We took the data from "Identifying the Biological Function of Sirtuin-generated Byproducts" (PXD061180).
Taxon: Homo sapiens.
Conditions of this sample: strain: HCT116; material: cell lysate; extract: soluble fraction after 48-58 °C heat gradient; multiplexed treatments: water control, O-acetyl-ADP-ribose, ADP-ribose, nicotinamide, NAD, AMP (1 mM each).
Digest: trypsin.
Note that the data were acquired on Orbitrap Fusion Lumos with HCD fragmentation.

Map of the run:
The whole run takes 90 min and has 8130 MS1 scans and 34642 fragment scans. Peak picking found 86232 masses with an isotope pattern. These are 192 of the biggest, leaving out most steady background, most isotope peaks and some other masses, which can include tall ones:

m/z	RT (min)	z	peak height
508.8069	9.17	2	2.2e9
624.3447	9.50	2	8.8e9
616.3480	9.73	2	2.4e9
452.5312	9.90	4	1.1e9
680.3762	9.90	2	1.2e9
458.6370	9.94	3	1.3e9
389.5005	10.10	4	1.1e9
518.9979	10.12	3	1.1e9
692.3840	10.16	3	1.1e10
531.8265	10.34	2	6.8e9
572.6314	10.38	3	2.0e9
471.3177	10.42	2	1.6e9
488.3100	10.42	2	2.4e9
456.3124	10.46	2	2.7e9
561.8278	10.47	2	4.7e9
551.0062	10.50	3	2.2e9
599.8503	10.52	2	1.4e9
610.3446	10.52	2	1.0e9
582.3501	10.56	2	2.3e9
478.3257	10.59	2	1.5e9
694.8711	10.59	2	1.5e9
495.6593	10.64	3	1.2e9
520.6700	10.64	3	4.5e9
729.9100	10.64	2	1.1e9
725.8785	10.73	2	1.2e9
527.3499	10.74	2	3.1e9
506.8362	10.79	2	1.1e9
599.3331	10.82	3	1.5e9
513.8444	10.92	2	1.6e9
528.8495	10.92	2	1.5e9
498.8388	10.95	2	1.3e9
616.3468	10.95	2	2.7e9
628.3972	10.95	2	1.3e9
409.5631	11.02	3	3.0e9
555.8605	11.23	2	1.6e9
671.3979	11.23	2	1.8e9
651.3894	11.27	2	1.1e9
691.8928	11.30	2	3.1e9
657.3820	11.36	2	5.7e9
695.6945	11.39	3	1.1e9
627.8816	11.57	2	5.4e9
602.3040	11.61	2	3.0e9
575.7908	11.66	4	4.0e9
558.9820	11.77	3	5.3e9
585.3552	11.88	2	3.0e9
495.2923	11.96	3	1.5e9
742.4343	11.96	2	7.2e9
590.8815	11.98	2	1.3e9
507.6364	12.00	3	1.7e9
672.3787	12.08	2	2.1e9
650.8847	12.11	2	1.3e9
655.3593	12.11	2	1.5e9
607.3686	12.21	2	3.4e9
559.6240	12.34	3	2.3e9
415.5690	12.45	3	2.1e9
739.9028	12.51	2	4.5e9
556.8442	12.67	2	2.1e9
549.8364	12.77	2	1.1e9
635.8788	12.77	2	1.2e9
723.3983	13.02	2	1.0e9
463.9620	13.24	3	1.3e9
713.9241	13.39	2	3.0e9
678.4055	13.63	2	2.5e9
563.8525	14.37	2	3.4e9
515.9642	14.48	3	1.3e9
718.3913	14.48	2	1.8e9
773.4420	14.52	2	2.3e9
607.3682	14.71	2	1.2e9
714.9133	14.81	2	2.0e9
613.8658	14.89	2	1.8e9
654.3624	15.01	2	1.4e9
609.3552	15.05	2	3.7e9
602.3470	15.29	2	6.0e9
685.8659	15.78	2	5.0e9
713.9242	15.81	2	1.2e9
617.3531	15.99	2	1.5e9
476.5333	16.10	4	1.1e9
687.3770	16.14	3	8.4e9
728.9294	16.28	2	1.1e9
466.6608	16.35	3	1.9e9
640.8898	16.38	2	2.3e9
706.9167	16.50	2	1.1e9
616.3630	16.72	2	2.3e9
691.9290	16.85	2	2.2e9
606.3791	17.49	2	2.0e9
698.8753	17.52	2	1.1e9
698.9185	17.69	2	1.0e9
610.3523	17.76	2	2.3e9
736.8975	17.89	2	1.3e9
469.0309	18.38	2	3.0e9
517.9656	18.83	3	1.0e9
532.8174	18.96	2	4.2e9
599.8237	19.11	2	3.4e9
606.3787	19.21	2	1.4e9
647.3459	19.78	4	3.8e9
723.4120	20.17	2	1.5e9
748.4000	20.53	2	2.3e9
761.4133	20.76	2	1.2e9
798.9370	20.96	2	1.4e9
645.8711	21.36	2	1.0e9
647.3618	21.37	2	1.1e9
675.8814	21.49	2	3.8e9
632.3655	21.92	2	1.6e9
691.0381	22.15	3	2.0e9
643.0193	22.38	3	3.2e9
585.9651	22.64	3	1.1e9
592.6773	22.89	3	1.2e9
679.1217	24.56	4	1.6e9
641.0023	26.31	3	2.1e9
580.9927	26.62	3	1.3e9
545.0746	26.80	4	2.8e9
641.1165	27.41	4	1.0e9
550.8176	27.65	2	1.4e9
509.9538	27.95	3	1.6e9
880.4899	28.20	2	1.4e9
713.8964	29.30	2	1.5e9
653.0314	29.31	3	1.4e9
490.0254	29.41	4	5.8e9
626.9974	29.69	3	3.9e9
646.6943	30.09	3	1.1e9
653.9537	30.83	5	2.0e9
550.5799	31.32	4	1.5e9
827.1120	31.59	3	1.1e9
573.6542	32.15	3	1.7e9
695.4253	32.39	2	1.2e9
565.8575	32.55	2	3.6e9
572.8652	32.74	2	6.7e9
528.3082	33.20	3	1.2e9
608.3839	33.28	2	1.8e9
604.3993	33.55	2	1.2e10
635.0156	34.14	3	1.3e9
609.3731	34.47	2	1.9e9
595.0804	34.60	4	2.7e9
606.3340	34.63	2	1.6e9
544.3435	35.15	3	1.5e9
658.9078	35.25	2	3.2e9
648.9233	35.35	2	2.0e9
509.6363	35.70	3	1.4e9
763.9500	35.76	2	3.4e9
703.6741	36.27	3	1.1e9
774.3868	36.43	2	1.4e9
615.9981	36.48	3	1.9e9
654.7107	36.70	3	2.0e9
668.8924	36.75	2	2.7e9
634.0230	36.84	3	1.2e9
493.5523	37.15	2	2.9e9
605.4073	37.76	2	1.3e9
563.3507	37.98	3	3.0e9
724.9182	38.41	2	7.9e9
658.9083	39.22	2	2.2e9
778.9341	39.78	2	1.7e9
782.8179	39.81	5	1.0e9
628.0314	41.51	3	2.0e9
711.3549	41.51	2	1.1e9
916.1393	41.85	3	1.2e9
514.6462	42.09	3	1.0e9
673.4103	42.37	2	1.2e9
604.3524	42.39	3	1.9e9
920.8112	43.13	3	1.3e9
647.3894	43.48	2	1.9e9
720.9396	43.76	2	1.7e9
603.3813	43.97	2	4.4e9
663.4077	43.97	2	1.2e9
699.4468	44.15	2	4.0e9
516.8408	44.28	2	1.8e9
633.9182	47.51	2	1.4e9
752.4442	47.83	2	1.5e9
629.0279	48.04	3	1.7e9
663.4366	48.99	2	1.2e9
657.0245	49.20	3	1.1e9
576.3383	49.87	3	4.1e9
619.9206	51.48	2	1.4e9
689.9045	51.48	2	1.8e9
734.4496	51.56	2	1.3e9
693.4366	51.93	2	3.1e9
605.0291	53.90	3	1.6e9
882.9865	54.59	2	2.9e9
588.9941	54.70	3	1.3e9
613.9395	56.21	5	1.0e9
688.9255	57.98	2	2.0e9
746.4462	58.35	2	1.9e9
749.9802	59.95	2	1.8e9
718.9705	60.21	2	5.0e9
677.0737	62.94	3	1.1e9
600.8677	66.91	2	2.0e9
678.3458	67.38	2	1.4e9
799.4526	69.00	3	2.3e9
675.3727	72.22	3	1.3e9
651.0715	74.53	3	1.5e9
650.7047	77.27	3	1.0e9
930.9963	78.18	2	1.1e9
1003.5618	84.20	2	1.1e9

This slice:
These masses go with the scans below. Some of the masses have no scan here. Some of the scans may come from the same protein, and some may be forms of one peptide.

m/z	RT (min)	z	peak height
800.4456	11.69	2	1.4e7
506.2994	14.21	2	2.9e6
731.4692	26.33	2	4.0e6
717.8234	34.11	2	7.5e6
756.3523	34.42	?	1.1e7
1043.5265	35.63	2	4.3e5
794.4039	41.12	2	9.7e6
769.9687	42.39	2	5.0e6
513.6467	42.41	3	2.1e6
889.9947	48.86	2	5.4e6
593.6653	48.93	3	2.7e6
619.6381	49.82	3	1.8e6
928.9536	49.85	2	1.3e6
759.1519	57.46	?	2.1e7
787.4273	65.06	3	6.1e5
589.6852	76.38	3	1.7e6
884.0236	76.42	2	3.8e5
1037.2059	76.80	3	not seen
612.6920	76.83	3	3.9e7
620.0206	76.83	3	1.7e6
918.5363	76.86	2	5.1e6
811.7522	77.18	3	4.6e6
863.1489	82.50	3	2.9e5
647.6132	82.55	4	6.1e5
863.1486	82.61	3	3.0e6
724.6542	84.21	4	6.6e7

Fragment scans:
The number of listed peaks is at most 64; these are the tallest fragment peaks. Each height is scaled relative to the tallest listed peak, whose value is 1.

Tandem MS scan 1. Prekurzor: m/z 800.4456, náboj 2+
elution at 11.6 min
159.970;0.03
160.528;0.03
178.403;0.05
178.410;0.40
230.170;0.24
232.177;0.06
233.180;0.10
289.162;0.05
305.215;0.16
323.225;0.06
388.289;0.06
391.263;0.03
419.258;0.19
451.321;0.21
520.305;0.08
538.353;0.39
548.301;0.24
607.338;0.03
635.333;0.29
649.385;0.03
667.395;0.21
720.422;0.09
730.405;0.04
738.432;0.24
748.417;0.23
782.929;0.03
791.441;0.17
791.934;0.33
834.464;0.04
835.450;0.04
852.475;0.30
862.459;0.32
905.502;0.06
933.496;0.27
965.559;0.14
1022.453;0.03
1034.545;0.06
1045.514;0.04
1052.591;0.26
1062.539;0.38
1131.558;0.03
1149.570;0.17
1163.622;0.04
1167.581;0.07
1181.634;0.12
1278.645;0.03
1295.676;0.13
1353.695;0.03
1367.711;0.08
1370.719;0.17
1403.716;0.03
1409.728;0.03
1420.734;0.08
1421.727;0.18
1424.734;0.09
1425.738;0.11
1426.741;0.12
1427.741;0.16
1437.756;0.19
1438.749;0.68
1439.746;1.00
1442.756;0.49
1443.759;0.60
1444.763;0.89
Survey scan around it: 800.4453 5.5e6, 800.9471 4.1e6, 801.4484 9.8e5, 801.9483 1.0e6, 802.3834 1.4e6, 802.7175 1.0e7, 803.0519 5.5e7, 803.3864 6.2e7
Proposed peptide: [TMTpro]-NESLNAESK[TMTpro], confident, 99%
Fragment matches:
159.970;0.03 none
160.528;0.03 none
178.403;0.05 none
178.410;0.40 none
230.170;0.24 none
232.177;0.06 none
233.180;0.10 none
289.162;0.05 none
305.215;0.16 cleaved tag
323.225;0.06 none
388.289;0.06 none
391.263;0.03 a1
419.258;0.19 b1
451.321;0.21 y1
520.305;0.08 a2
538.353;0.39 y2
548.301;0.24 b2
607.338;0.03 a3
635.333;0.29 b3
649.385;0.03 y3-18
667.395;0.21 y3
720.422;0.09 y4-18
730.405;0.04 b4-18
738.432;0.24 y4
748.417;0.23 b4
782.929;0.03 none
791.441;0.17 parent-18^2
791.934;0.33 parent-17^2
834.464;0.04 y5-18
835.450;0.04 y5-17
852.475;0.30 y5
862.459;0.32 b5
905.502;0.06 a6
933.496;0.27 b6
965.559;0.14 y6
1022.453;0.03 none
1034.545;0.06 a7
1045.514;0.04 b7-17
1052.591;0.26 y7
1062.539;0.38 b7
1131.558;0.03 b8-18
1149.570;0.17 b8
1163.622;0.04 y8-18
1167.581;0.07 none
1181.634;0.12 y8
1278.645;0.03 none
1295.676;0.13 none
1353.695;0.03 none
1367.711;0.08 none
1370.719;0.17 none
1403.716;0.03 none
1409.728;0.03 none
1420.734;0.08 none
1421.727;0.18 none
1424.734;0.09 none
1425.738;0.11 none
1426.741;0.12 none
1427.741;0.16 none
1437.756;0.19 none
1438.749;0.68 none
1439.746;1.00 none
1442.756;0.49 none
1443.759;0.60 none
1444.763;0.89 none

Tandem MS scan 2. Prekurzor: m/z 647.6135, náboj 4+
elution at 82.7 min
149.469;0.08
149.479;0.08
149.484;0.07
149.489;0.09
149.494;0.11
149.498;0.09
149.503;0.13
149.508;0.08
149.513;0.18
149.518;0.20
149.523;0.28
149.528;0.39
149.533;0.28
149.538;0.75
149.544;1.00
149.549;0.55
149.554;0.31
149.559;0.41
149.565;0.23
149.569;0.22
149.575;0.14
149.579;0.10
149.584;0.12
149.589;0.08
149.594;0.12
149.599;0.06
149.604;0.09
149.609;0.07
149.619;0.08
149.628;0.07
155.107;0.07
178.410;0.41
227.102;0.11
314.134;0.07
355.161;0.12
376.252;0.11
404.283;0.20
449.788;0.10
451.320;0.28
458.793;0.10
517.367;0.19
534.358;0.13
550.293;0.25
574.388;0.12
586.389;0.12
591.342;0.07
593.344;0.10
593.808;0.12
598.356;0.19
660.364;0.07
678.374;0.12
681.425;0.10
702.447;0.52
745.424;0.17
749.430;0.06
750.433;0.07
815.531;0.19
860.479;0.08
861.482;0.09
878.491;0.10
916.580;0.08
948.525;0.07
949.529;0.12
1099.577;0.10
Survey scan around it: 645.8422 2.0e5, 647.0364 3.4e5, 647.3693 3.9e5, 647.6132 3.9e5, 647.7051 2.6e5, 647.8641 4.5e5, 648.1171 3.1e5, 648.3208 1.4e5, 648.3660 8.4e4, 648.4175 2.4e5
Proposed peptide: [TMTpro]-VLGQLTETGVVSPEQFM[Oxidation]K[TMTpro], confident, 99%
Fragment matches:
149.469;0.08 none
149.479;0.08 none
149.484;0.07 none
149.489;0.09 none
149.494;0.11 none
149.498;0.09 none
149.503;0.13 none
149.508;0.08 none
149.513;0.18 none
149.518;0.20 none
149.523;0.28 none
149.528;0.39 none
149.533;0.28 none
149.538;0.75 none
149.544;1.00 none
149.549;0.55 none
149.554;0.31 none
149.559;0.41 none
149.565;0.23 none
149.569;0.22 none
149.575;0.14 none
149.579;0.10 none
149.584;0.12 none
149.589;0.08 none
149.594;0.12 none
149.599;0.06 none
149.604;0.09 none
149.609;0.07 none
149.619;0.08 none
149.628;0.07 none
155.107;0.07 none
178.410;0.41 none
227.102;0.11 none
314.134;0.07 internal SPE
355.161;0.12 internal PEQ
376.252;0.11 none
404.283;0.20 b1
449.788;0.10 none
451.320;0.28 y1
458.793;0.10 none
517.367;0.19 b2
534.358;0.13 y2-64
550.293;0.25 y6^2
574.388;0.12 b3
586.389;0.12 none
591.342;0.07 none
593.344;0.10 none
593.808;0.12 y7^2
598.356;0.19 y2
660.364;0.07 none
678.374;0.12 none
681.425;0.10 y3-64
702.447;0.52 b4
745.424;0.17 y3
749.430;0.06 none
750.433;0.07 none
815.531;0.19 b5
860.479;0.08 none
861.482;0.09 none
878.491;0.10 none
916.580;0.08 b6
948.525;0.07 none
949.529;0.12 none
1099.577;0.10 y6

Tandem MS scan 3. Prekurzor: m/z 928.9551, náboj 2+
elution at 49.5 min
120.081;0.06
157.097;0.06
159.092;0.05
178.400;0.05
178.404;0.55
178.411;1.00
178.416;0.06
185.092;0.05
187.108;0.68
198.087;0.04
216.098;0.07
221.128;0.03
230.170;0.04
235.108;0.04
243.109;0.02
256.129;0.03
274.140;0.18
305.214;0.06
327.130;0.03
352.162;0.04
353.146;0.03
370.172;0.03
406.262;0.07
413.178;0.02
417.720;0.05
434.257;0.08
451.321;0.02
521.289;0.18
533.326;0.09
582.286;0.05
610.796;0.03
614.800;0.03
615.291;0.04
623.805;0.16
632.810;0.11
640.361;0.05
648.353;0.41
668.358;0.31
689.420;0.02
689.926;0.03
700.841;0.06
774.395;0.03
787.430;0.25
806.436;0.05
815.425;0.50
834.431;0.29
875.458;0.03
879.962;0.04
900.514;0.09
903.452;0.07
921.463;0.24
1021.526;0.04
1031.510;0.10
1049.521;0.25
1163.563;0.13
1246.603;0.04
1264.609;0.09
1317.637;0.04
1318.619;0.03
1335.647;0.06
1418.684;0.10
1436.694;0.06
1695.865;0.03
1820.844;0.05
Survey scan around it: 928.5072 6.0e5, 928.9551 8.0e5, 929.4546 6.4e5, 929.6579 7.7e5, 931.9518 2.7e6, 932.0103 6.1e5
Proposed peptide: [TMTpro]-EVDWSQNTATFSPA, confident, 99%
Fragment matches:
120.081;0.06 Imm-F
157.097;0.06 internal SP-28
159.092;0.05 Imm-W
178.400;0.05 none
178.404;0.55 none
178.411;1.00 none
178.416;0.06 none
185.092;0.05 internal SP
187.108;0.68 y2
198.087;0.04 internal SQ-18
216.098;0.07 internal SQ
221.128;0.03 none
230.170;0.04 none
235.108;0.04 internal FS
243.109;0.02 internal QN
256.129;0.03 y3-18
274.140;0.18 y3
305.214;0.06 cleaved tag
327.130;0.03 none
352.162;0.04 none
353.146;0.03 none
370.172;0.03 none
406.262;0.07 a1
413.178;0.02 none
417.720;0.05 none
434.257;0.08 b1
451.321;0.02 none
521.289;0.18 none
533.326;0.09 b2
582.286;0.05 none
610.796;0.03 none
614.800;0.03 none
615.291;0.04 none
623.805;0.16 none
632.810;0.11 none
640.361;0.05 none
648.353;0.41 b3
668.358;0.31 none
689.420;0.02 none
689.926;0.03 none
700.841;0.06 none
774.395;0.03 none
787.430;0.25 none
806.436;0.05 a4
815.425;0.50 none
834.431;0.29 b4
875.458;0.03 none
879.962;0.04 none
900.514;0.09 none
903.452;0.07 b5-18
921.463;0.24 b5
1021.526;0.04 a6
1031.510;0.10 b6-18
1049.521;0.25 b6
1163.563;0.13 b7
1246.603;0.04 b8-18
1264.609;0.09 b8
1317.637;0.04 b9-18
1318.619;0.03 b9-17
1335.647;0.06 b9
1418.684;0.10 b10-18
1436.694;0.06 b10
1695.865;0.03 none
1820.844;0.05 none

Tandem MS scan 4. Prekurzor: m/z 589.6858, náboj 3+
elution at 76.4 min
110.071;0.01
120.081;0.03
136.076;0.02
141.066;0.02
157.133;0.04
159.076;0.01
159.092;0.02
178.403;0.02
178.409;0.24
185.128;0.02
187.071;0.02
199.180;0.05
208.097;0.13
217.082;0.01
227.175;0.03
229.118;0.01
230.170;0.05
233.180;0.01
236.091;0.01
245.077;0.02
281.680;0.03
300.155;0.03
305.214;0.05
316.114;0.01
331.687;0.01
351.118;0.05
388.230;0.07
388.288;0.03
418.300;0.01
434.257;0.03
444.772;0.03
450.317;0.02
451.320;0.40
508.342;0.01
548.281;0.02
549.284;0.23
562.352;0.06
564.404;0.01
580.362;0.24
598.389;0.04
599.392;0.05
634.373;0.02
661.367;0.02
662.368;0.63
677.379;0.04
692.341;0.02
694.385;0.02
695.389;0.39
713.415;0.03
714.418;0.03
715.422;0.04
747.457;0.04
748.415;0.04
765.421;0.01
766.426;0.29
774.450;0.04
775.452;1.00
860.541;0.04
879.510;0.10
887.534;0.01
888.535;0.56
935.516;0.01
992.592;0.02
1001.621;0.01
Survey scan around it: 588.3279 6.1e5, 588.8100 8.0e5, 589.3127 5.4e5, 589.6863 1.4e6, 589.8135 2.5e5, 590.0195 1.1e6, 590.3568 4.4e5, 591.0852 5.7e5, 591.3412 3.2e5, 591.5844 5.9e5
Proposed peptide: [TMTpro]-EDILLLADEK[TMTpro], confident, 99%
Fragment matches:
110.071;0.01 none
120.081;0.03 none
136.076;0.02 none
141.066;0.02 none
157.133;0.04 internal LA-28
159.076;0.01 internal AD-28
159.092;0.02 none
178.403;0.02 none
178.409;0.24 none
185.128;0.02 internal LA
187.071;0.02 internal AD
199.180;0.05 internal IL-28
208.097;0.13 none
217.082;0.01 internal DE-28
227.175;0.03 internal IL
229.118;0.01 internal DI
230.170;0.05 none
233.180;0.01 none
236.091;0.01 none
245.077;0.02 internal DE
281.680;0.03 y2-18^2
300.155;0.03 internal LAD
305.214;0.05 cleaved tag
316.114;0.01 internal ADE
331.687;0.01 none
351.118;0.05 none
388.230;0.07 none
388.288;0.03 none
418.300;0.01 none
434.257;0.03 b1
444.772;0.03 none
450.317;0.02 none
451.320;0.40 y1
508.342;0.01 none
548.281;0.02 none
549.284;0.23 b2
562.352;0.06 y2-18
564.404;0.01 none
580.362;0.24 y2
598.389;0.04 none
599.392;0.05 none
634.373;0.02 a3
661.367;0.02 none
662.368;0.63 b3
677.379;0.04 y3-18
692.341;0.02 none
694.385;0.02 none
695.389;0.39 y3
713.415;0.03 none
714.418;0.03 none
715.422;0.04 none
747.457;0.04 a4
748.415;0.04 y4-18
765.421;0.01 none
766.426;0.29 y4
774.450;0.04 none
775.452;1.00 b4
860.541;0.04 a5
879.510;0.10 y5
887.534;0.01 none
888.535;0.56 b5
935.516;0.01 none
992.592;0.02 y6
1001.621;0.01 b6

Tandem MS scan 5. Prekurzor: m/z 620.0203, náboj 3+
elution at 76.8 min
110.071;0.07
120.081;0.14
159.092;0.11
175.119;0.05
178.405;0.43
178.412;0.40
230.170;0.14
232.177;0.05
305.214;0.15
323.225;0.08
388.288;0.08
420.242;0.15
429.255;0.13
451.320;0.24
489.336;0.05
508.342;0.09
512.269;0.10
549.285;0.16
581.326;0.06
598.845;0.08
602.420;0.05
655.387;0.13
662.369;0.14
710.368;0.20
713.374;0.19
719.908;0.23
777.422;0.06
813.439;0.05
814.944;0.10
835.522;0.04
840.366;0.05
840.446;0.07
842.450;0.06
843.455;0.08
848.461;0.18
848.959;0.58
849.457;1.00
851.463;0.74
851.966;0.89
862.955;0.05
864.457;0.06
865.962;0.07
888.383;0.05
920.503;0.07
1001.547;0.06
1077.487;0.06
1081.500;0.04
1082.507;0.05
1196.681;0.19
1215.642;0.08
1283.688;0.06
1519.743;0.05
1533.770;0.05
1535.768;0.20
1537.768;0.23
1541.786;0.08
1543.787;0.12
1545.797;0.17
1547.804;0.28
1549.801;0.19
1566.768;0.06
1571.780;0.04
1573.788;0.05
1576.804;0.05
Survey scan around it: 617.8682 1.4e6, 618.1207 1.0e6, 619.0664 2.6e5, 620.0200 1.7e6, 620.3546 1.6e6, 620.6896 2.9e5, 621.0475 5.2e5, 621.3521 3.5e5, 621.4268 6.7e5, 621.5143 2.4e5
Proposed peptide: no confident match

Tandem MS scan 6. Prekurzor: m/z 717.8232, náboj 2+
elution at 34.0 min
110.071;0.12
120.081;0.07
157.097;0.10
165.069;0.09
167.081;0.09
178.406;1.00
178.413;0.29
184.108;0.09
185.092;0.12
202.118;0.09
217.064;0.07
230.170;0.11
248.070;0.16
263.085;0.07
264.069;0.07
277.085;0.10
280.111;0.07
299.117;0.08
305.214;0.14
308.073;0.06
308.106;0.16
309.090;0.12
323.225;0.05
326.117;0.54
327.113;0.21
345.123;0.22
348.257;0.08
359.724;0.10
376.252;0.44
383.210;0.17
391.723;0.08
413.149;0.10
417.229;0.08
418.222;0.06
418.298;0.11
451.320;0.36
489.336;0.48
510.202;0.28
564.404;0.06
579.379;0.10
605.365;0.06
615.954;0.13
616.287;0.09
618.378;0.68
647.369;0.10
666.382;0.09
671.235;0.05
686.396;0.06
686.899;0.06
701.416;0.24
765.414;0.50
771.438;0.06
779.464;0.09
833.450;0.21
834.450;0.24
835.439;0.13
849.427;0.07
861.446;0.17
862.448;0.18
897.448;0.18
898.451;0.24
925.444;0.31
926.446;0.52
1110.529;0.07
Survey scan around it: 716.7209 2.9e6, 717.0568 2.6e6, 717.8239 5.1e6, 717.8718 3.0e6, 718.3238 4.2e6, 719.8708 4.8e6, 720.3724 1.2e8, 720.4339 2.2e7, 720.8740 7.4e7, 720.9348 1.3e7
Proposed peptide: [TMTpro]-ALEM[Oxidation]C[Carbamidomethyl]PSC[Carbamidomethyl]F, confident, 99%
Fragment matches:
110.071;0.12 none
120.081;0.07 Imm-F
157.097;0.10 none
165.069;0.09 none
167.081;0.09 none
178.406;1.00 none
178.413;0.29 none
184.108;0.09 none
185.092;0.12 none
202.118;0.09 none
217.064;0.07 none
230.170;0.11 none
248.070;0.16 none
263.085;0.07 none
264.069;0.07 none
277.085;0.10 none
280.111;0.07 none
299.117;0.08 none
305.214;0.14 cleaved tag
308.073;0.06 none
308.106;0.16 y2-18
309.090;0.12 none
323.225;0.05 none
326.117;0.54 y2
327.113;0.21 internal C[Carbamidomethyl]PS-18
345.123;0.22 internal C[Carbamidomethyl]PS
348.257;0.08 a1
359.724;0.10 none
376.252;0.44 b1
383.210;0.17 none
391.723;0.08 none
413.149;0.10 y3
417.229;0.08 none
418.222;0.06 none
418.298;0.11 none
451.320;0.36 none
489.336;0.48 b2
510.202;0.28 y4
564.404;0.06 none
579.379;0.10 none
605.365;0.06 none
615.954;0.13 none
616.287;0.09 none
618.378;0.68 b3
647.369;0.10 none
666.382;0.09 none
671.235;0.05 none
686.396;0.06 none
686.899;0.06 none
701.416;0.24 b4-64
765.414;0.50 b4
771.438;0.06 none
779.464;0.09 none
833.450;0.21 none
834.450;0.24 none
835.439;0.13 none
849.427;0.07 none
861.446;0.17 b5-64
862.448;0.18 b5-64 isotope
897.448;0.18 a5
898.451;0.24 none
925.444;0.31 b5
926.446;0.52 none
1110.529;0.07 none

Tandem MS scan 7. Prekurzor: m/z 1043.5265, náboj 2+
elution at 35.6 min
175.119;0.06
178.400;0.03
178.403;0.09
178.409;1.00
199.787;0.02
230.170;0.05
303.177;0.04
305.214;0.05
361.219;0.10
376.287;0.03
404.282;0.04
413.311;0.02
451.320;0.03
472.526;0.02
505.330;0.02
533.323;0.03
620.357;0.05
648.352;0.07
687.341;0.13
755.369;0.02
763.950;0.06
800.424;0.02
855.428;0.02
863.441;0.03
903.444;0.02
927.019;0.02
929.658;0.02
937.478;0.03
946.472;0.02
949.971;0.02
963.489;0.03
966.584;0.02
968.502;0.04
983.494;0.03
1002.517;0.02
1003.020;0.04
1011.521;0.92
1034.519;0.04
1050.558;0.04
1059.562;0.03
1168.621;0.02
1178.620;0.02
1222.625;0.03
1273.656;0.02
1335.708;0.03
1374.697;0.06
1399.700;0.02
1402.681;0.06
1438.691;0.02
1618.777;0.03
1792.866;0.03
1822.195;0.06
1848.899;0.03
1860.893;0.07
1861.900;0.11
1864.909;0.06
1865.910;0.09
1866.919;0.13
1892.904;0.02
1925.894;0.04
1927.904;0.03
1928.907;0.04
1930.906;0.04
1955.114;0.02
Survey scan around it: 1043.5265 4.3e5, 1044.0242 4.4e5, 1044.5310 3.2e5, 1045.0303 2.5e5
Proposed peptide: [TMTpro]-VEDTNM[Oxidation]IYIPNDSVR, probable, 95%
Fragment matches:
175.119;0.06 y1
178.400;0.03 none
178.403;0.09 none
178.409;1.00 none
199.787;0.02 none
230.170;0.05 none
303.177;0.04 none
305.214;0.05 cleaved tag
361.219;0.10 y3
376.287;0.03 a1
404.282;0.04 b1
413.311;0.02 none
451.320;0.03 none
472.526;0.02 none
505.330;0.02 a2
533.323;0.03 b2
620.357;0.05 a3
648.352;0.07 b3
687.341;0.13 y6
755.369;0.02 none
763.950;0.06 none
800.424;0.02 y7
855.428;0.02 none
863.441;0.03 b5
903.444;0.02 none
927.019;0.02 none
929.658;0.02 none
937.478;0.03 none
946.472;0.02 b6-64
949.971;0.02 none
963.489;0.03 y8
966.584;0.02 none
968.502;0.04 none
983.494;0.03 none
1002.517;0.02 none
1003.020;0.04 none
1011.521;0.92 parent-64^2
1034.519;0.04 parent-18^2
1050.558;0.04 none
1059.562;0.03 b7-64
1168.621;0.02 none
1178.620;0.02 none
1222.625;0.03 b8-64
1273.656;0.02 y11-64
1335.708;0.03 b9-64
1374.697;0.06 y12-64
1399.700;0.02 b9
1402.681;0.06 none
1438.691;0.02 y12
1618.777;0.03 y14-64
1792.866;0.03 none
1822.195;0.06 none
1848.899;0.03 none
1860.893;0.07 none
1861.900;0.11 none
1864.909;0.06 none
1865.910;0.09 none
1866.919;0.13 none
1892.904;0.02 none
1925.894;0.04 none
1927.904;0.03 none
1928.907;0.04 none
1930.906;0.04 none
1955.114;0.02 none

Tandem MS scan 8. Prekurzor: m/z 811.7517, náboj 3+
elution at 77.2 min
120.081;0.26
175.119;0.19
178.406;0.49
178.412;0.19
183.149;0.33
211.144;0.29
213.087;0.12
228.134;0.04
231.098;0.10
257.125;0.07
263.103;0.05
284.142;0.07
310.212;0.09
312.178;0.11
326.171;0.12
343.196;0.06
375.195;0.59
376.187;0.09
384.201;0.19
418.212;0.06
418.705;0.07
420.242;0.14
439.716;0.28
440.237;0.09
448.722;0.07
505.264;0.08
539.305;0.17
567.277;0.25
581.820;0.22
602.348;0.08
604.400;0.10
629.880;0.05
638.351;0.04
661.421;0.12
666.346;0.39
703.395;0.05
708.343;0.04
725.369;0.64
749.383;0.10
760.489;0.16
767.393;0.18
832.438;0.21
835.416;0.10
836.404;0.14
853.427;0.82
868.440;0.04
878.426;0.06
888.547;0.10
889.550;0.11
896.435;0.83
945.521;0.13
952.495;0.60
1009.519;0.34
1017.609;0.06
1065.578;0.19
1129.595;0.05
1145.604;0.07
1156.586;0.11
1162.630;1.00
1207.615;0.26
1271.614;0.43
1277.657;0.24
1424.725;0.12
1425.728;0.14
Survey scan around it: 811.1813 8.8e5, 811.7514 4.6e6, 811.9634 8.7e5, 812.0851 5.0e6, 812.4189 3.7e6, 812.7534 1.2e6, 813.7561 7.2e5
Proposed peptide: [TMTpro]-DM[Oxidation]VTELFDPLVQGEVQHR, confident, 99%
Fragment matches:
120.081;0.26 Imm-F
175.119;0.19 y1
178.406;0.49 none
178.412;0.19 none
183.149;0.33 internal PL-28
211.144;0.29 internal PL
213.087;0.12 internal DP
228.134;0.04 internal VQ
231.098;0.10 internal TE
257.125;0.07 none
263.103;0.05 internal FD
284.142;0.07 none
310.212;0.09 internal PLV
312.178;0.11 y2
326.171;0.12 internal DPL
343.196;0.06 none
375.195;0.59 none
376.187;0.09 internal LFD
384.201;0.19 none
418.212;0.06 y7-18^2
418.705;0.07 y7-17^2
420.242;0.14 b1
439.716;0.28 none
440.237;0.09 y3
448.722;0.07 none
505.264;0.08 none
539.305;0.17 y4
567.277;0.25 b2
581.820;0.22 y10^2
602.348;0.08 b3-64
604.400;0.10 none
629.880;0.05 none
638.351;0.04 a3
661.421;0.12 none
666.346;0.39 b3
703.395;0.05 b4-64
708.343;0.04 y6-17
725.369;0.64 y6
749.383;0.10 b4-18
760.489;0.16 none
767.393;0.18 b4
832.438;0.21 b5-64
835.416;0.10 y7-18
836.404;0.14 y7-17
853.427;0.82 y7
868.440;0.04 a5
878.426;0.06 b5-18
888.547;0.10 none
889.550;0.11 none
896.435;0.83 b5
945.521;0.13 b6-64
952.495;0.60 y8
1009.519;0.34 b6
1017.609;0.06 none
1065.578;0.19 y9
1129.595;0.05 none
1145.604;0.07 y10-17
1156.586;0.11 b7
1162.630;1.00 y10
1207.615;0.26 b8-64
1271.614;0.43 b8
1277.657;0.24 y11
1424.725;0.12 y12
1425.728;0.14 y12 isotope

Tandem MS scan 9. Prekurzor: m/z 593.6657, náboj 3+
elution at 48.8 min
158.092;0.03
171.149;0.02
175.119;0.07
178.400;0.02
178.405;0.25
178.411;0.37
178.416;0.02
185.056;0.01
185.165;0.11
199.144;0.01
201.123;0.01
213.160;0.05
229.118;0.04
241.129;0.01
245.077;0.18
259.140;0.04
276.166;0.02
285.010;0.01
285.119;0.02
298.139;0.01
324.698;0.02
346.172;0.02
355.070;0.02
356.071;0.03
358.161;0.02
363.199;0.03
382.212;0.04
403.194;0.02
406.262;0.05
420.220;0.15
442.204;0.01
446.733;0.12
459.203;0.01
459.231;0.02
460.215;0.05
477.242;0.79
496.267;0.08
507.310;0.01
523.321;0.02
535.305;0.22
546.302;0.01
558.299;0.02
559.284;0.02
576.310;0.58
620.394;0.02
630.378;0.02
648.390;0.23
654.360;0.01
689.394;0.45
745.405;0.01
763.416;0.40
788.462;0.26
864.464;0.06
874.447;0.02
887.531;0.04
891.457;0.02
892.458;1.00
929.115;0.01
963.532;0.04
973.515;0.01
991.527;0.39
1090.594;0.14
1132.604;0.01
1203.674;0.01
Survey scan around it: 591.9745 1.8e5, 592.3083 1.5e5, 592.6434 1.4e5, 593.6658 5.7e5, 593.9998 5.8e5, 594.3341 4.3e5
Proposed peptide: [TMTpro]-TEIDEVVLVGGSTR, confident, 99%
Fragment matches:
158.092;0.03 y1-17
171.149;0.02 internal VV-28
175.119;0.07 y1
178.400;0.02 none
178.405;0.25 none
178.411;0.37 none
178.416;0.02 none
185.056;0.01 none
185.165;0.11 internal VL-28
199.144;0.01 internal VV
201.123;0.01 internal ID-28
213.160;0.05 internal VL
229.118;0.04 internal ID
241.129;0.01 none
245.077;0.18 internal DE
259.140;0.04 y2-17
276.166;0.02 y2
285.010;0.01 none
285.119;0.02 none
298.139;0.01 none
324.698;0.02 none
346.172;0.02 y3-17
355.070;0.02 none
356.071;0.03 none
358.161;0.02 internal EID
363.199;0.03 y3
382.212;0.04 none
403.194;0.02 y4-17
406.262;0.05 b1
420.220;0.15 y4
442.204;0.01 none
446.733;0.12 none
459.203;0.01 none
459.231;0.02 y5-18
460.215;0.05 y5-17
477.242;0.79 y5
496.267;0.08 none
507.310;0.01 a2
523.321;0.02 none
535.305;0.22 b2
546.302;0.01 none
558.299;0.02 y6-18
559.284;0.02 y6-17
576.310;0.58 y6
620.394;0.02 a3
630.378;0.02 b3-18
648.390;0.23 b3
654.360;0.01 none
689.394;0.45 y7
745.405;0.01 b4-18
763.416;0.40 b4
788.462;0.26 y8
864.464;0.06 a5
874.447;0.02 b5-18
887.531;0.04 y9
891.457;0.02 none
892.458;1.00 b5
929.115;0.01 none
963.532;0.04 a6
973.515;0.01 b6-18
991.527;0.39 b6
1090.594;0.14 b7
1132.604;0.01 none
1203.674;0.01 b8

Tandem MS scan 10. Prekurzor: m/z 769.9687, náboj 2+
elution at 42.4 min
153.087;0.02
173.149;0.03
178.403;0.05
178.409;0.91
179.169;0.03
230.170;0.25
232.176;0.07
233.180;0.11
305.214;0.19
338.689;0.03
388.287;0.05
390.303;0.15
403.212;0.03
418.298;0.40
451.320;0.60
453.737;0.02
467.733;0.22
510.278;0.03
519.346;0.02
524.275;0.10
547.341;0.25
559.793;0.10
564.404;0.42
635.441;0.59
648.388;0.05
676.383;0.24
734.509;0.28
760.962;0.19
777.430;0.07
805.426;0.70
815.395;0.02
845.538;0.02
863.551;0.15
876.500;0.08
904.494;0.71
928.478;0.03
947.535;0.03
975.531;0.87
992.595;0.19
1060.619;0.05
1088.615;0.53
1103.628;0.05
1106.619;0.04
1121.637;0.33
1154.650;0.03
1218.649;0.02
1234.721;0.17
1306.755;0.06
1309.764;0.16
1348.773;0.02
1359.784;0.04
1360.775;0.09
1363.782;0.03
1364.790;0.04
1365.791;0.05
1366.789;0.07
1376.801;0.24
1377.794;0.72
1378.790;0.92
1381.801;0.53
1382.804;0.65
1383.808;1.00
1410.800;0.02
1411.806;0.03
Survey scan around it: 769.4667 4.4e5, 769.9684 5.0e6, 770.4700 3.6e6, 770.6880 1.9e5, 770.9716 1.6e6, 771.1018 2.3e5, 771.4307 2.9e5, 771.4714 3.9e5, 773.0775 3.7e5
Proposed peptide: [TMTpro]-LEEEVALK[TMTpro], confident, 99%
Fragment matches:
153.087;0.02 none
173.149;0.03 none
178.403;0.05 none
178.409;0.91 none
179.169;0.03 none
230.170;0.25 none
232.176;0.07 none
233.180;0.11 none
305.214;0.19 cleaved tag
338.689;0.03 none
388.287;0.05 none
390.303;0.15 a1
403.212;0.03 none
418.298;0.40 b1
451.320;0.60 y1
453.737;0.02 none
467.733;0.22 none
510.278;0.03 none
519.346;0.02 a2
524.275;0.10 none
547.341;0.25 b2
559.793;0.10 none
564.404;0.42 y2
635.441;0.59 y3
648.388;0.05 a3
676.383;0.24 b3
734.509;0.28 y4
760.962;0.19 parent-18^2
777.430;0.07 a4
805.426;0.70 b4
815.395;0.02 none
845.538;0.02 y5-18
863.551;0.15 y5
876.500;0.08 a5
904.494;0.71 b5
928.478;0.03 none
947.535;0.03 a6
975.531;0.87 b6
992.595;0.19 y6
1060.619;0.05 a7
1088.615;0.53 b7
1103.628;0.05 y7-18
1106.619;0.04 none
1121.637;0.33 y7
1154.650;0.03 none
1218.649;0.02 none
1234.721;0.17 none
1306.755;0.06 none
1309.764;0.16 none
1348.773;0.02 none
1359.784;0.04 none
1360.775;0.09 none
1363.782;0.03 none
1364.790;0.04 none
1365.791;0.05 none
1366.789;0.07 none
1376.801;0.24 none
1377.794;0.72 none
1378.790;0.92 none
1381.801;0.53 none
1382.804;0.65 none
1383.808;1.00 none
1410.800;0.02 none
1411.806;0.03 none

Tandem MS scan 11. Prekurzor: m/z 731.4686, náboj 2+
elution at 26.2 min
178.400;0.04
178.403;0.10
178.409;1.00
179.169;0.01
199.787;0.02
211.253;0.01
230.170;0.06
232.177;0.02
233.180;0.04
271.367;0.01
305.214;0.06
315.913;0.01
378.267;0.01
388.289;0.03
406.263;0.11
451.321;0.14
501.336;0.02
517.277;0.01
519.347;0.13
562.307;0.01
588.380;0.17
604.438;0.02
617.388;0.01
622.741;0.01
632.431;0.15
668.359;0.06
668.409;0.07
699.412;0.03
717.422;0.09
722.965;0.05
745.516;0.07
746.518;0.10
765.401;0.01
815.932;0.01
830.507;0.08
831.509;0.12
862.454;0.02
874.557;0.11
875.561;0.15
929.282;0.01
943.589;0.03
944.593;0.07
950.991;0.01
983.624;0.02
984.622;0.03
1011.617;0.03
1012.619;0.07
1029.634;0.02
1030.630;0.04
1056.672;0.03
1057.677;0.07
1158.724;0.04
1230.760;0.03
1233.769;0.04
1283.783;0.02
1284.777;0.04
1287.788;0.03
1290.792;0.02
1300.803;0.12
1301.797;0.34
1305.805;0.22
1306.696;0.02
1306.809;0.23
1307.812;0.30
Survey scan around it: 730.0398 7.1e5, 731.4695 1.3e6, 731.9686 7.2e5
Proposed peptide: [TMTpro]-TLIIEHK[TMTpro], confident, 99%
Fragment matches:
178.400;0.04 none
178.403;0.10 none
178.409;1.00 none
179.169;0.01 none
199.787;0.02 none
211.253;0.01 none
230.170;0.06 none
232.177;0.02 none
233.180;0.04 none
271.367;0.01 none
305.214;0.06 cleaved tag
315.913;0.01 none
378.267;0.01 a1
388.289;0.03 none
406.263;0.11 b1
451.321;0.14 y1
501.336;0.02 b2-18
517.277;0.01 none
519.347;0.13 b2
562.307;0.01 none
588.380;0.17 y2
604.438;0.02 a3
617.388;0.01 none
622.741;0.01 none
632.431;0.15 b3
668.359;0.06 none
668.409;0.07 none
699.412;0.03 y3-18
717.422;0.09 y3
722.965;0.05 none
745.516;0.07 b4
746.518;0.10 none
765.401;0.01 none
815.932;0.01 none
830.507;0.08 y4
831.509;0.12 none
862.454;0.02 none
874.557;0.11 b5
875.561;0.15 none
929.282;0.01 none
943.589;0.03 y5
944.593;0.07 none
950.991;0.01 none
983.624;0.02 a6
984.622;0.03 none
1011.617;0.03 b6
1012.619;0.07 none
1029.634;0.02 none
1030.630;0.04 none
1056.672;0.03 y6
1057.677;0.07 none
1158.724;0.04 none
1230.760;0.03 none
1233.769;0.04 none
1283.783;0.02 none
1284.777;0.04 none
1287.788;0.03 none
1290.792;0.02 none
1300.803;0.12 none
1301.797;0.34 none
1305.805;0.22 none
1306.696;0.02 none
1306.809;0.23 none
1307.812;0.30 none

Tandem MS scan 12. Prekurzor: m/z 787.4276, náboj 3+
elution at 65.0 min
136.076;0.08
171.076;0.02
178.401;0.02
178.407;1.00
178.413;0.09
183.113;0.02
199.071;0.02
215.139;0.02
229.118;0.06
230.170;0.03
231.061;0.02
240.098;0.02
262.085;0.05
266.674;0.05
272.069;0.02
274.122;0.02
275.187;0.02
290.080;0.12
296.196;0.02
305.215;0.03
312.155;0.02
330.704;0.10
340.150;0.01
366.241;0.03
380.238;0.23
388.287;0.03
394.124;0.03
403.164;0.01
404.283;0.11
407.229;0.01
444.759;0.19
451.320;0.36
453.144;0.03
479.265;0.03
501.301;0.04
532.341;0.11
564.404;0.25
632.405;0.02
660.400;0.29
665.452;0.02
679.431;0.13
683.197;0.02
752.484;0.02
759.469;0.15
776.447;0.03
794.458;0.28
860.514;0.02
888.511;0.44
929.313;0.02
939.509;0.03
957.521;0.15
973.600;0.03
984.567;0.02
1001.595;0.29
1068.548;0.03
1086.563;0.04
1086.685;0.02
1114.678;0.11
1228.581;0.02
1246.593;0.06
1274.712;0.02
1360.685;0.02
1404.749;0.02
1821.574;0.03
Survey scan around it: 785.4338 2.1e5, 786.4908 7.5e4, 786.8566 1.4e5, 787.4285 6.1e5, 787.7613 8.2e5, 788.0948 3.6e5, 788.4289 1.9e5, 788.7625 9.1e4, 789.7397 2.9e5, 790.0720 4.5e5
Proposed peptide: [TMTpro]-VQQVELIC[Carbamidomethyl]EYN[Deamidated]DLK[TMTpro], confident, 99%
Fragment matches:
136.076;0.08 Imm-Y
171.076;0.02 none
178.401;0.02 none
178.407;1.00 none
178.413;0.09 none
183.113;0.02 none
199.071;0.02 none
215.139;0.02 none
229.118;0.06 internal VE
230.170;0.03 none
231.061;0.02 internal N[Deamidated]D
240.098;0.02 none
262.085;0.05 internal C[Carbamidomethyl]E-28
266.674;0.05 none
272.069;0.02 internal C[Carbamidomethyl]E-18
274.122;0.02 internal IC[Carbamidomethyl]
275.187;0.02 none
290.080;0.12 internal C[Carbamidomethyl]E
296.196;0.02 none
305.215;0.03 cleaved tag
312.155;0.02 none
330.704;0.10 none
340.150;0.01 none
366.241;0.03 none
380.238;0.23 none
388.287;0.03 none
394.124;0.03 internal YN[Deamidated]D
403.164;0.01 internal IC[Carbamidomethyl]E
404.283;0.11 b1
407.229;0.01 none
444.759;0.19 none
451.320;0.36 y1
453.144;0.03 internal C[Carbamidomethyl]EY
479.265;0.03 y5^2
501.301;0.04 none
532.341;0.11 b2
564.404;0.25 y2
632.405;0.02 a3
660.400;0.29 b3
665.452;0.02 none
679.431;0.13 y3
683.197;0.02 none
752.484;0.02 none
759.469;0.15 b4
776.447;0.03 y4-18
794.458;0.28 y4
860.514;0.02 a5
888.511;0.44 b5
929.313;0.02 none
939.509;0.03 y5-18
957.521;0.15 y5
973.600;0.03 a6
984.567;0.02 b6-17
1001.595;0.29 b6
1068.548;0.03 y6-18
1086.563;0.04 y6
1086.685;0.02 a7
1114.678;0.11 b7
1228.581;0.02 y7-18
1246.593;0.06 y7
1274.712;0.02 b8
1360.685;0.02 none
1404.749;0.02 none
1821.574;0.03 none

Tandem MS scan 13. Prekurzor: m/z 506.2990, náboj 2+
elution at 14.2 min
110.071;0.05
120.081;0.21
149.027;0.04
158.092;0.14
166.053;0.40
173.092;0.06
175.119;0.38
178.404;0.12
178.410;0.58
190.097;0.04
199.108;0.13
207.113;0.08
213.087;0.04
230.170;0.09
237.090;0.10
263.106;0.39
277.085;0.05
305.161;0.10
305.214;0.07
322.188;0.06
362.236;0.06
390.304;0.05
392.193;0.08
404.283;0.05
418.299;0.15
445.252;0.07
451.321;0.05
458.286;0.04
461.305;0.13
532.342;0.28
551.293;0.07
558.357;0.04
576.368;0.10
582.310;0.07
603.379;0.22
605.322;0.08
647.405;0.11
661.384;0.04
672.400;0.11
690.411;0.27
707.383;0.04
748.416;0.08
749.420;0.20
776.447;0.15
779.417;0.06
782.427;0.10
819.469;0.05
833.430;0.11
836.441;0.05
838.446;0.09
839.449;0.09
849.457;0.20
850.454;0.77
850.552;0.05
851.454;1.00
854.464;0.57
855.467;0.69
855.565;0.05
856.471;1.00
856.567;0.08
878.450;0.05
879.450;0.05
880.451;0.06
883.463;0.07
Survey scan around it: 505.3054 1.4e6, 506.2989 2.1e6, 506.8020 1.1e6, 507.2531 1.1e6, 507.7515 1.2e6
Proposed peptide: [TMTpro]-GVAASFR, confident, 99%
Fragment matches:
110.071;0.05 none
120.081;0.21 Imm-F
149.027;0.04 none
158.092;0.14 y1-17
166.053;0.40 none
173.092;0.06 none
175.119;0.38 y1
178.404;0.12 none
178.410;0.58 none
190.097;0.04 none
199.108;0.13 none
207.113;0.08 none
213.087;0.04 none
230.170;0.09 none
237.090;0.10 none
263.106;0.39 none
277.085;0.05 none
305.161;0.10 y2-17
305.214;0.07 cleaved tag
322.188;0.06 y2
362.236;0.06 b1
390.304;0.05 none
392.193;0.08 y3-17
404.283;0.05 none
418.299;0.15 none
445.252;0.07 none
451.321;0.05 none
458.286;0.04 none
461.305;0.13 b2
532.342;0.28 b3
551.293;0.07 y5
558.357;0.04 none
576.368;0.10 none
582.310;0.07 none
603.379;0.22 b4
605.322;0.08 none
647.405;0.11 none
661.384;0.04 none
672.400;0.11 b5-18
690.411;0.27 b5
707.383;0.04 none
748.416;0.08 none
749.420;0.20 none
776.447;0.15 none
779.417;0.06 none
782.427;0.10 none
819.469;0.05 b6-18
833.430;0.11 none
836.441;0.05 none
838.446;0.09 none
839.449;0.09 none
849.457;0.20 none
850.454;0.77 none
850.552;0.05 none
851.454;1.00 none
854.464;0.57 none
855.467;0.69 none
855.565;0.05 none
856.471;1.00 none
856.567;0.08 none
878.450;0.05 none
879.450;0.05 none
880.451;0.06 none
883.463;0.07 none

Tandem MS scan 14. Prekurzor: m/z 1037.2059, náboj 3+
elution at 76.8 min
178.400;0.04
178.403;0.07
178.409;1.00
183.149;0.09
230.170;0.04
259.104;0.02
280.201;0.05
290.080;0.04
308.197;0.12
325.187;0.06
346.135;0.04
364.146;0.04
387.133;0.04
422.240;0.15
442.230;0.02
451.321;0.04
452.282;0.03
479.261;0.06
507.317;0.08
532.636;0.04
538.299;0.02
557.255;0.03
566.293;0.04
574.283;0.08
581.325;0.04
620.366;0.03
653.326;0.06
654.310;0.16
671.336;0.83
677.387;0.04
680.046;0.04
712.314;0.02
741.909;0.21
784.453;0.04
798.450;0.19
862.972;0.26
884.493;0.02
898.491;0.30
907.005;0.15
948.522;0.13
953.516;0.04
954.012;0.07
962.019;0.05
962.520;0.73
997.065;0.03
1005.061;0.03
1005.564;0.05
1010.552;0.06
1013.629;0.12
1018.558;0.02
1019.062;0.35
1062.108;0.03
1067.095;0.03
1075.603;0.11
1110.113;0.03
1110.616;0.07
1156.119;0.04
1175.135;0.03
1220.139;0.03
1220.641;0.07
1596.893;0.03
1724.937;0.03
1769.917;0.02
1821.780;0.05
Proposed peptide: [TMTpro]-FEK[TMTpro]PENEIEAQLIC[Carbamidomethyl]EPPINGSS, confident, 99%
Fragment matches:
178.400;0.04 none
178.403;0.07 none
178.409;1.00 none
183.149;0.09 none
230.170;0.04 none
259.104;0.02 internal NGS
280.201;0.05 none
290.080;0.04 internal C[Carbamidomethyl]E
308.197;0.12 internal PPI
325.187;0.06 internal PIN
346.135;0.04 y4-18
364.146;0.04 y4
387.133;0.04 internal C[Carbamidomethyl]EP
422.240;0.15 internal PPIN
442.230;0.02 internal IEAQ
451.321;0.04 none
452.282;0.03 b1
479.261;0.06 internal PPING
507.317;0.08 b3^2
532.636;0.04 none
538.299;0.02 none
557.255;0.03 y6-17
566.293;0.04 internal PPINGS
574.283;0.08 y6
581.325;0.04 b2
620.366;0.03 b5^2
653.326;0.06 y7-18
654.310;0.16 y7-17
671.336;0.83 y7
677.387;0.04 b6^2
680.046;0.04 none
712.314;0.02 internal PENEIE
741.909;0.21 b7^2
784.453;0.04 none
798.450;0.19 b8^2
862.972;0.26 b9^2
884.493;0.02 none
898.491;0.30 b10^2
907.005;0.15 none
948.522;0.13 none
953.516;0.04 b11-18^2
954.012;0.07 b11-17^2
962.019;0.05 none
962.520;0.73 b11^2
997.065;0.03 none
1005.061;0.03 none
1005.564;0.05 none
1010.552;0.06 b12-17^2
1013.629;0.12 b3
1018.558;0.02 none
1019.062;0.35 b12^2
1062.108;0.03 none
1067.095;0.03 b13-17^2
1075.603;0.11 b13^2
1110.113;0.03 none
1110.616;0.07 none
1156.119;0.04 none
1175.135;0.03 none
1220.139;0.03 b15^2
1220.641;0.07 b15^2 isotope
1596.893;0.03 none
1724.937;0.03 b9
1769.917;0.02 none
1821.780;0.05 none

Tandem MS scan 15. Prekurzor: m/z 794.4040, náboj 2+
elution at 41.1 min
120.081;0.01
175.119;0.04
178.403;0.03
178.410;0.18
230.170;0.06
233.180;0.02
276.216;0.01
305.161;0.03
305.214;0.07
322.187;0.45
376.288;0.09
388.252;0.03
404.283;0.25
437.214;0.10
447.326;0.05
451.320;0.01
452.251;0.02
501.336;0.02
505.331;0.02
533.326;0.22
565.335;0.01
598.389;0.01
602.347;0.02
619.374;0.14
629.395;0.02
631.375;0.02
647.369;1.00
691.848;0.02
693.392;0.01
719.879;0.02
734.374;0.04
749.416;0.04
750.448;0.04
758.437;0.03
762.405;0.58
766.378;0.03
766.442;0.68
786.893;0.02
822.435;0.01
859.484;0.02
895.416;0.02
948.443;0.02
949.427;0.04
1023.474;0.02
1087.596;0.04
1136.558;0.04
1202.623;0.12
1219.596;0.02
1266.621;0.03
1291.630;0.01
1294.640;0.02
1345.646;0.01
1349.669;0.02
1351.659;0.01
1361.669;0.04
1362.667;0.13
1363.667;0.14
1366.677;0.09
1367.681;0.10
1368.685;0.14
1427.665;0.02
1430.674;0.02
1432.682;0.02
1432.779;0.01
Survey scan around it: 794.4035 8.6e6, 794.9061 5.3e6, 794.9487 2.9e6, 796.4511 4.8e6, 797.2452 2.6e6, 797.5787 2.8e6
Proposed peptide: [TMTpro]-M[Oxidation]IQETLDDFR, probable, 90%
Fragment matches:
120.081;0.01 Imm-F
175.119;0.04 y1
178.403;0.03 none
178.410;0.18 none
230.170;0.06 none
233.180;0.02 none
276.216;0.01 none
305.161;0.03 y2-17
305.214;0.07 cleaved tag
322.187;0.45 y2
376.288;0.09 none
388.252;0.03 none
404.283;0.25 none
437.214;0.10 y3
447.326;0.05 none
451.320;0.01 none
452.251;0.02 b1
501.336;0.02 b2-64
505.331;0.02 none
533.326;0.22 none
565.335;0.01 b2
598.389;0.01 none
602.347;0.02 none
619.374;0.14 none
629.395;0.02 b3-64
631.375;0.02 none
647.369;1.00 none
691.848;0.02 none
693.392;0.01 b3
719.879;0.02 none
734.374;0.04 none
749.416;0.04 none
750.448;0.04 none
758.437;0.03 b4-64
762.405;0.58 parent-64^2
766.378;0.03 y6
766.442;0.68 none
786.893;0.02 none
822.435;0.01 b4
859.484;0.02 b5-64
895.416;0.02 y7
948.443;0.02 none
949.427;0.04 none
1023.474;0.02 y8
1087.596;0.04 b7-64
1136.558;0.04 y9
1202.623;0.12 b8-64
1219.596;0.02 none
1266.621;0.03 b8
1291.630;0.01 none
1294.640;0.02 none
1345.646;0.01 none
1349.669;0.02 none
1351.659;0.01 none
1361.669;0.04 none
1362.667;0.13 none
1363.667;0.14 none
1366.677;0.09 none
1367.681;0.10 none
1368.685;0.14 none
1427.665;0.02 none
1430.674;0.02 none
1432.682;0.02 none
1432.779;0.01 none

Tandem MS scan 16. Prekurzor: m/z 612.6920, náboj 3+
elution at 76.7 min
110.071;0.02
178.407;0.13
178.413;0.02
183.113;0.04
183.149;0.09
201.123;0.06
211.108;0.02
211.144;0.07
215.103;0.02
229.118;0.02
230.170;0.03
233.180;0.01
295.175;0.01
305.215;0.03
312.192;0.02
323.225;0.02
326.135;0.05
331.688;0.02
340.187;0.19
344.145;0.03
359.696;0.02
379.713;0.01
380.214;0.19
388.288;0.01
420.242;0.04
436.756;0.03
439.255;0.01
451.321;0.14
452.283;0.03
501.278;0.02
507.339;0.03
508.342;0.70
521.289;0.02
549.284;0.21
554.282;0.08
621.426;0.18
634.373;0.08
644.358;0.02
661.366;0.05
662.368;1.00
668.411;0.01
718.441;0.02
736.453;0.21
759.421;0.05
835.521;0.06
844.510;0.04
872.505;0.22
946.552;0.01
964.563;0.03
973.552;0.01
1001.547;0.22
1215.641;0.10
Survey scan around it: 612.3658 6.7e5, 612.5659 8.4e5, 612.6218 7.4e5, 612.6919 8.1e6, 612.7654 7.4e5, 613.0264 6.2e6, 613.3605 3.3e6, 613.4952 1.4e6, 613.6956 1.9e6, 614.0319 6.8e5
Proposed peptide: [TMTpro]-DELPIEVDLGK[TMTpro], confident, 99%
Fragment matches:
110.071;0.02 none
178.407;0.13 none
178.413;0.02 none
183.113;0.04 none
183.149;0.09 internal LP-28
201.123;0.06 internal EV-28
211.108;0.02 internal EV-18
211.144;0.07 internal LP
215.103;0.02 internal VD
229.118;0.02 internal EV
230.170;0.03 none
233.180;0.01 none
295.175;0.01 none
305.215;0.03 cleaved tag
312.192;0.02 none
323.225;0.02 none
326.135;0.05 internal EVD-18
331.688;0.02 none
340.187;0.19 internal ELP
344.145;0.03 internal EVD
359.696;0.02 none
379.713;0.01 none
380.214;0.19 none
388.288;0.01 none
420.242;0.04 b1
436.756;0.03 none
439.255;0.01 internal PIEV
451.321;0.14 y1
452.283;0.03 none
501.278;0.02 none
507.339;0.03 none
508.342;0.70 y2
521.289;0.02 a2
549.284;0.21 b2
554.282;0.08 internal PIEVD
621.426;0.18 y3
634.373;0.08 a3
644.358;0.02 b3-18
661.366;0.05 none
662.368;1.00 b3
668.411;0.01 none
718.441;0.02 y4-18
736.453;0.21 y4
759.421;0.05 b4
835.521;0.06 y5
844.510;0.04 a5
872.505;0.22 b5
946.552;0.01 y6-18
964.563;0.03 y6
973.552;0.01 a6
1001.547;0.22 b6
1215.641;0.10 b8

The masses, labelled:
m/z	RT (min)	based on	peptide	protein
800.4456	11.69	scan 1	[TMTpro]-NESLNAESK[TMTpro]	UBR7
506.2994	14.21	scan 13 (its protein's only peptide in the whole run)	[TMTpro]-GVAASFR	POGLUT1 (rests on one peptide)
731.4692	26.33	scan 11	[TMTpro]-TLIIEHK[TMTpro]	GNPNAT1
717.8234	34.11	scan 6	[TMTpro]-ALEM[Oxidation]C[Carbamidomethyl]PSC[Carbamidomethyl]F	TTC1
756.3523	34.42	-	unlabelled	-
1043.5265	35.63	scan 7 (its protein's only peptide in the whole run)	[TMTpro]-VEDTNM[Oxidation]IYIPNDSVR	FIG4 (rests on one peptide)
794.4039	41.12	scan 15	[TMTpro]-M[Oxidation]IQETLDDFR	NEDD1
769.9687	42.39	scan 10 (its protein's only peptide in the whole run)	[TMTpro]-LEEEVALK[TMTpro]	PPP3CC (rests on one peptide)
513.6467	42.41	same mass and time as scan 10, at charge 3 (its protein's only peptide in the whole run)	[TMTpro]-LEEEVALK[TMTpro]	PPP3CC (rests on one peptide)
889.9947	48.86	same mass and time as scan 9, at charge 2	[TMTpro]-TEIDEVVLVGGSTR	HSPA13
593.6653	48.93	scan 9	[TMTpro]-TEIDEVVLVGGSTR	HSPA13
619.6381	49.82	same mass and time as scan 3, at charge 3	[TMTpro]-EVDWSQNTATFSPA	GNPNAT1
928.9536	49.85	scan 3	[TMTpro]-EVDWSQNTATFSPA	GNPNAT1
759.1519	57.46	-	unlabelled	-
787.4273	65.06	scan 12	[TMTpro]-VQQVELIC[Carbamidomethyl]EYN[Deamidated]DLK[TMTpro]	UBR7
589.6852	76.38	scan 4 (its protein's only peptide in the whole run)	[TMTpro]-EDILLLADEK[TMTpro]	GTSE1 (rests on one peptide)
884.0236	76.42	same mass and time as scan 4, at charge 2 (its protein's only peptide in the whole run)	[TMTpro]-EDILLLADEK[TMTpro]	GTSE1 (rests on one peptide)
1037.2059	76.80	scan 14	[TMTpro]-FEK[TMTpro]PENEIEAQLIC[Carbamidomethyl]EPPINGSS	NEDD1
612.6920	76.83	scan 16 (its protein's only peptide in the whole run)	[TMTpro]-DELPIEVDLGK[TMTpro]	RMND5A (rests on one peptide)
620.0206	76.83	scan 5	unlabelled	-
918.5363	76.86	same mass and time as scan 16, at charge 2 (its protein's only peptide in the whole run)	[TMTpro]-DELPIEVDLGK[TMTpro]	RMND5A (rests on one peptide)
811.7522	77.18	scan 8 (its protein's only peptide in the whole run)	[TMTpro]-DM[Oxidation]VTELFDPLVQGEVQHR	GON7 (rests on one peptide)
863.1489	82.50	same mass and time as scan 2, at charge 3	[TMTpro]-VLGQLTETGVVSPEQFM[Oxidation]K[TMTpro]	GNPNAT1
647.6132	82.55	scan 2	[TMTpro]-VLGQLTETGVVSPEQFM[Oxidation]K[TMTpro]	GNPNAT1
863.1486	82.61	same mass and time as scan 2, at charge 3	[TMTpro]-VLGQLTETGVVSPEQFM[Oxidation]K[TMTpro]	GNPNAT1
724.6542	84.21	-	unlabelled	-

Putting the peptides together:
- Scans 1 and 12: 2 peptides of Putative E3 ubiquitin-protein ligase UBR7 (UBR7, Q8N806). These scans cover residues 275-283 and 367-380 of its 425 residues.
- Scans 2, 3 and 11: 3 peptides of Glucosamine 6-phosphate N-acetyltransferase (GNPNAT1, Q96EK6). These scans cover residues 16-29, 56-73 and 102-108 of its 184 residues.
- Scans 14 and 15: 2 peptides of Protein NEDD1 (NEDD1, Q8NHV4). These scans cover residues 528-549 and 595-604 of its 660 residues.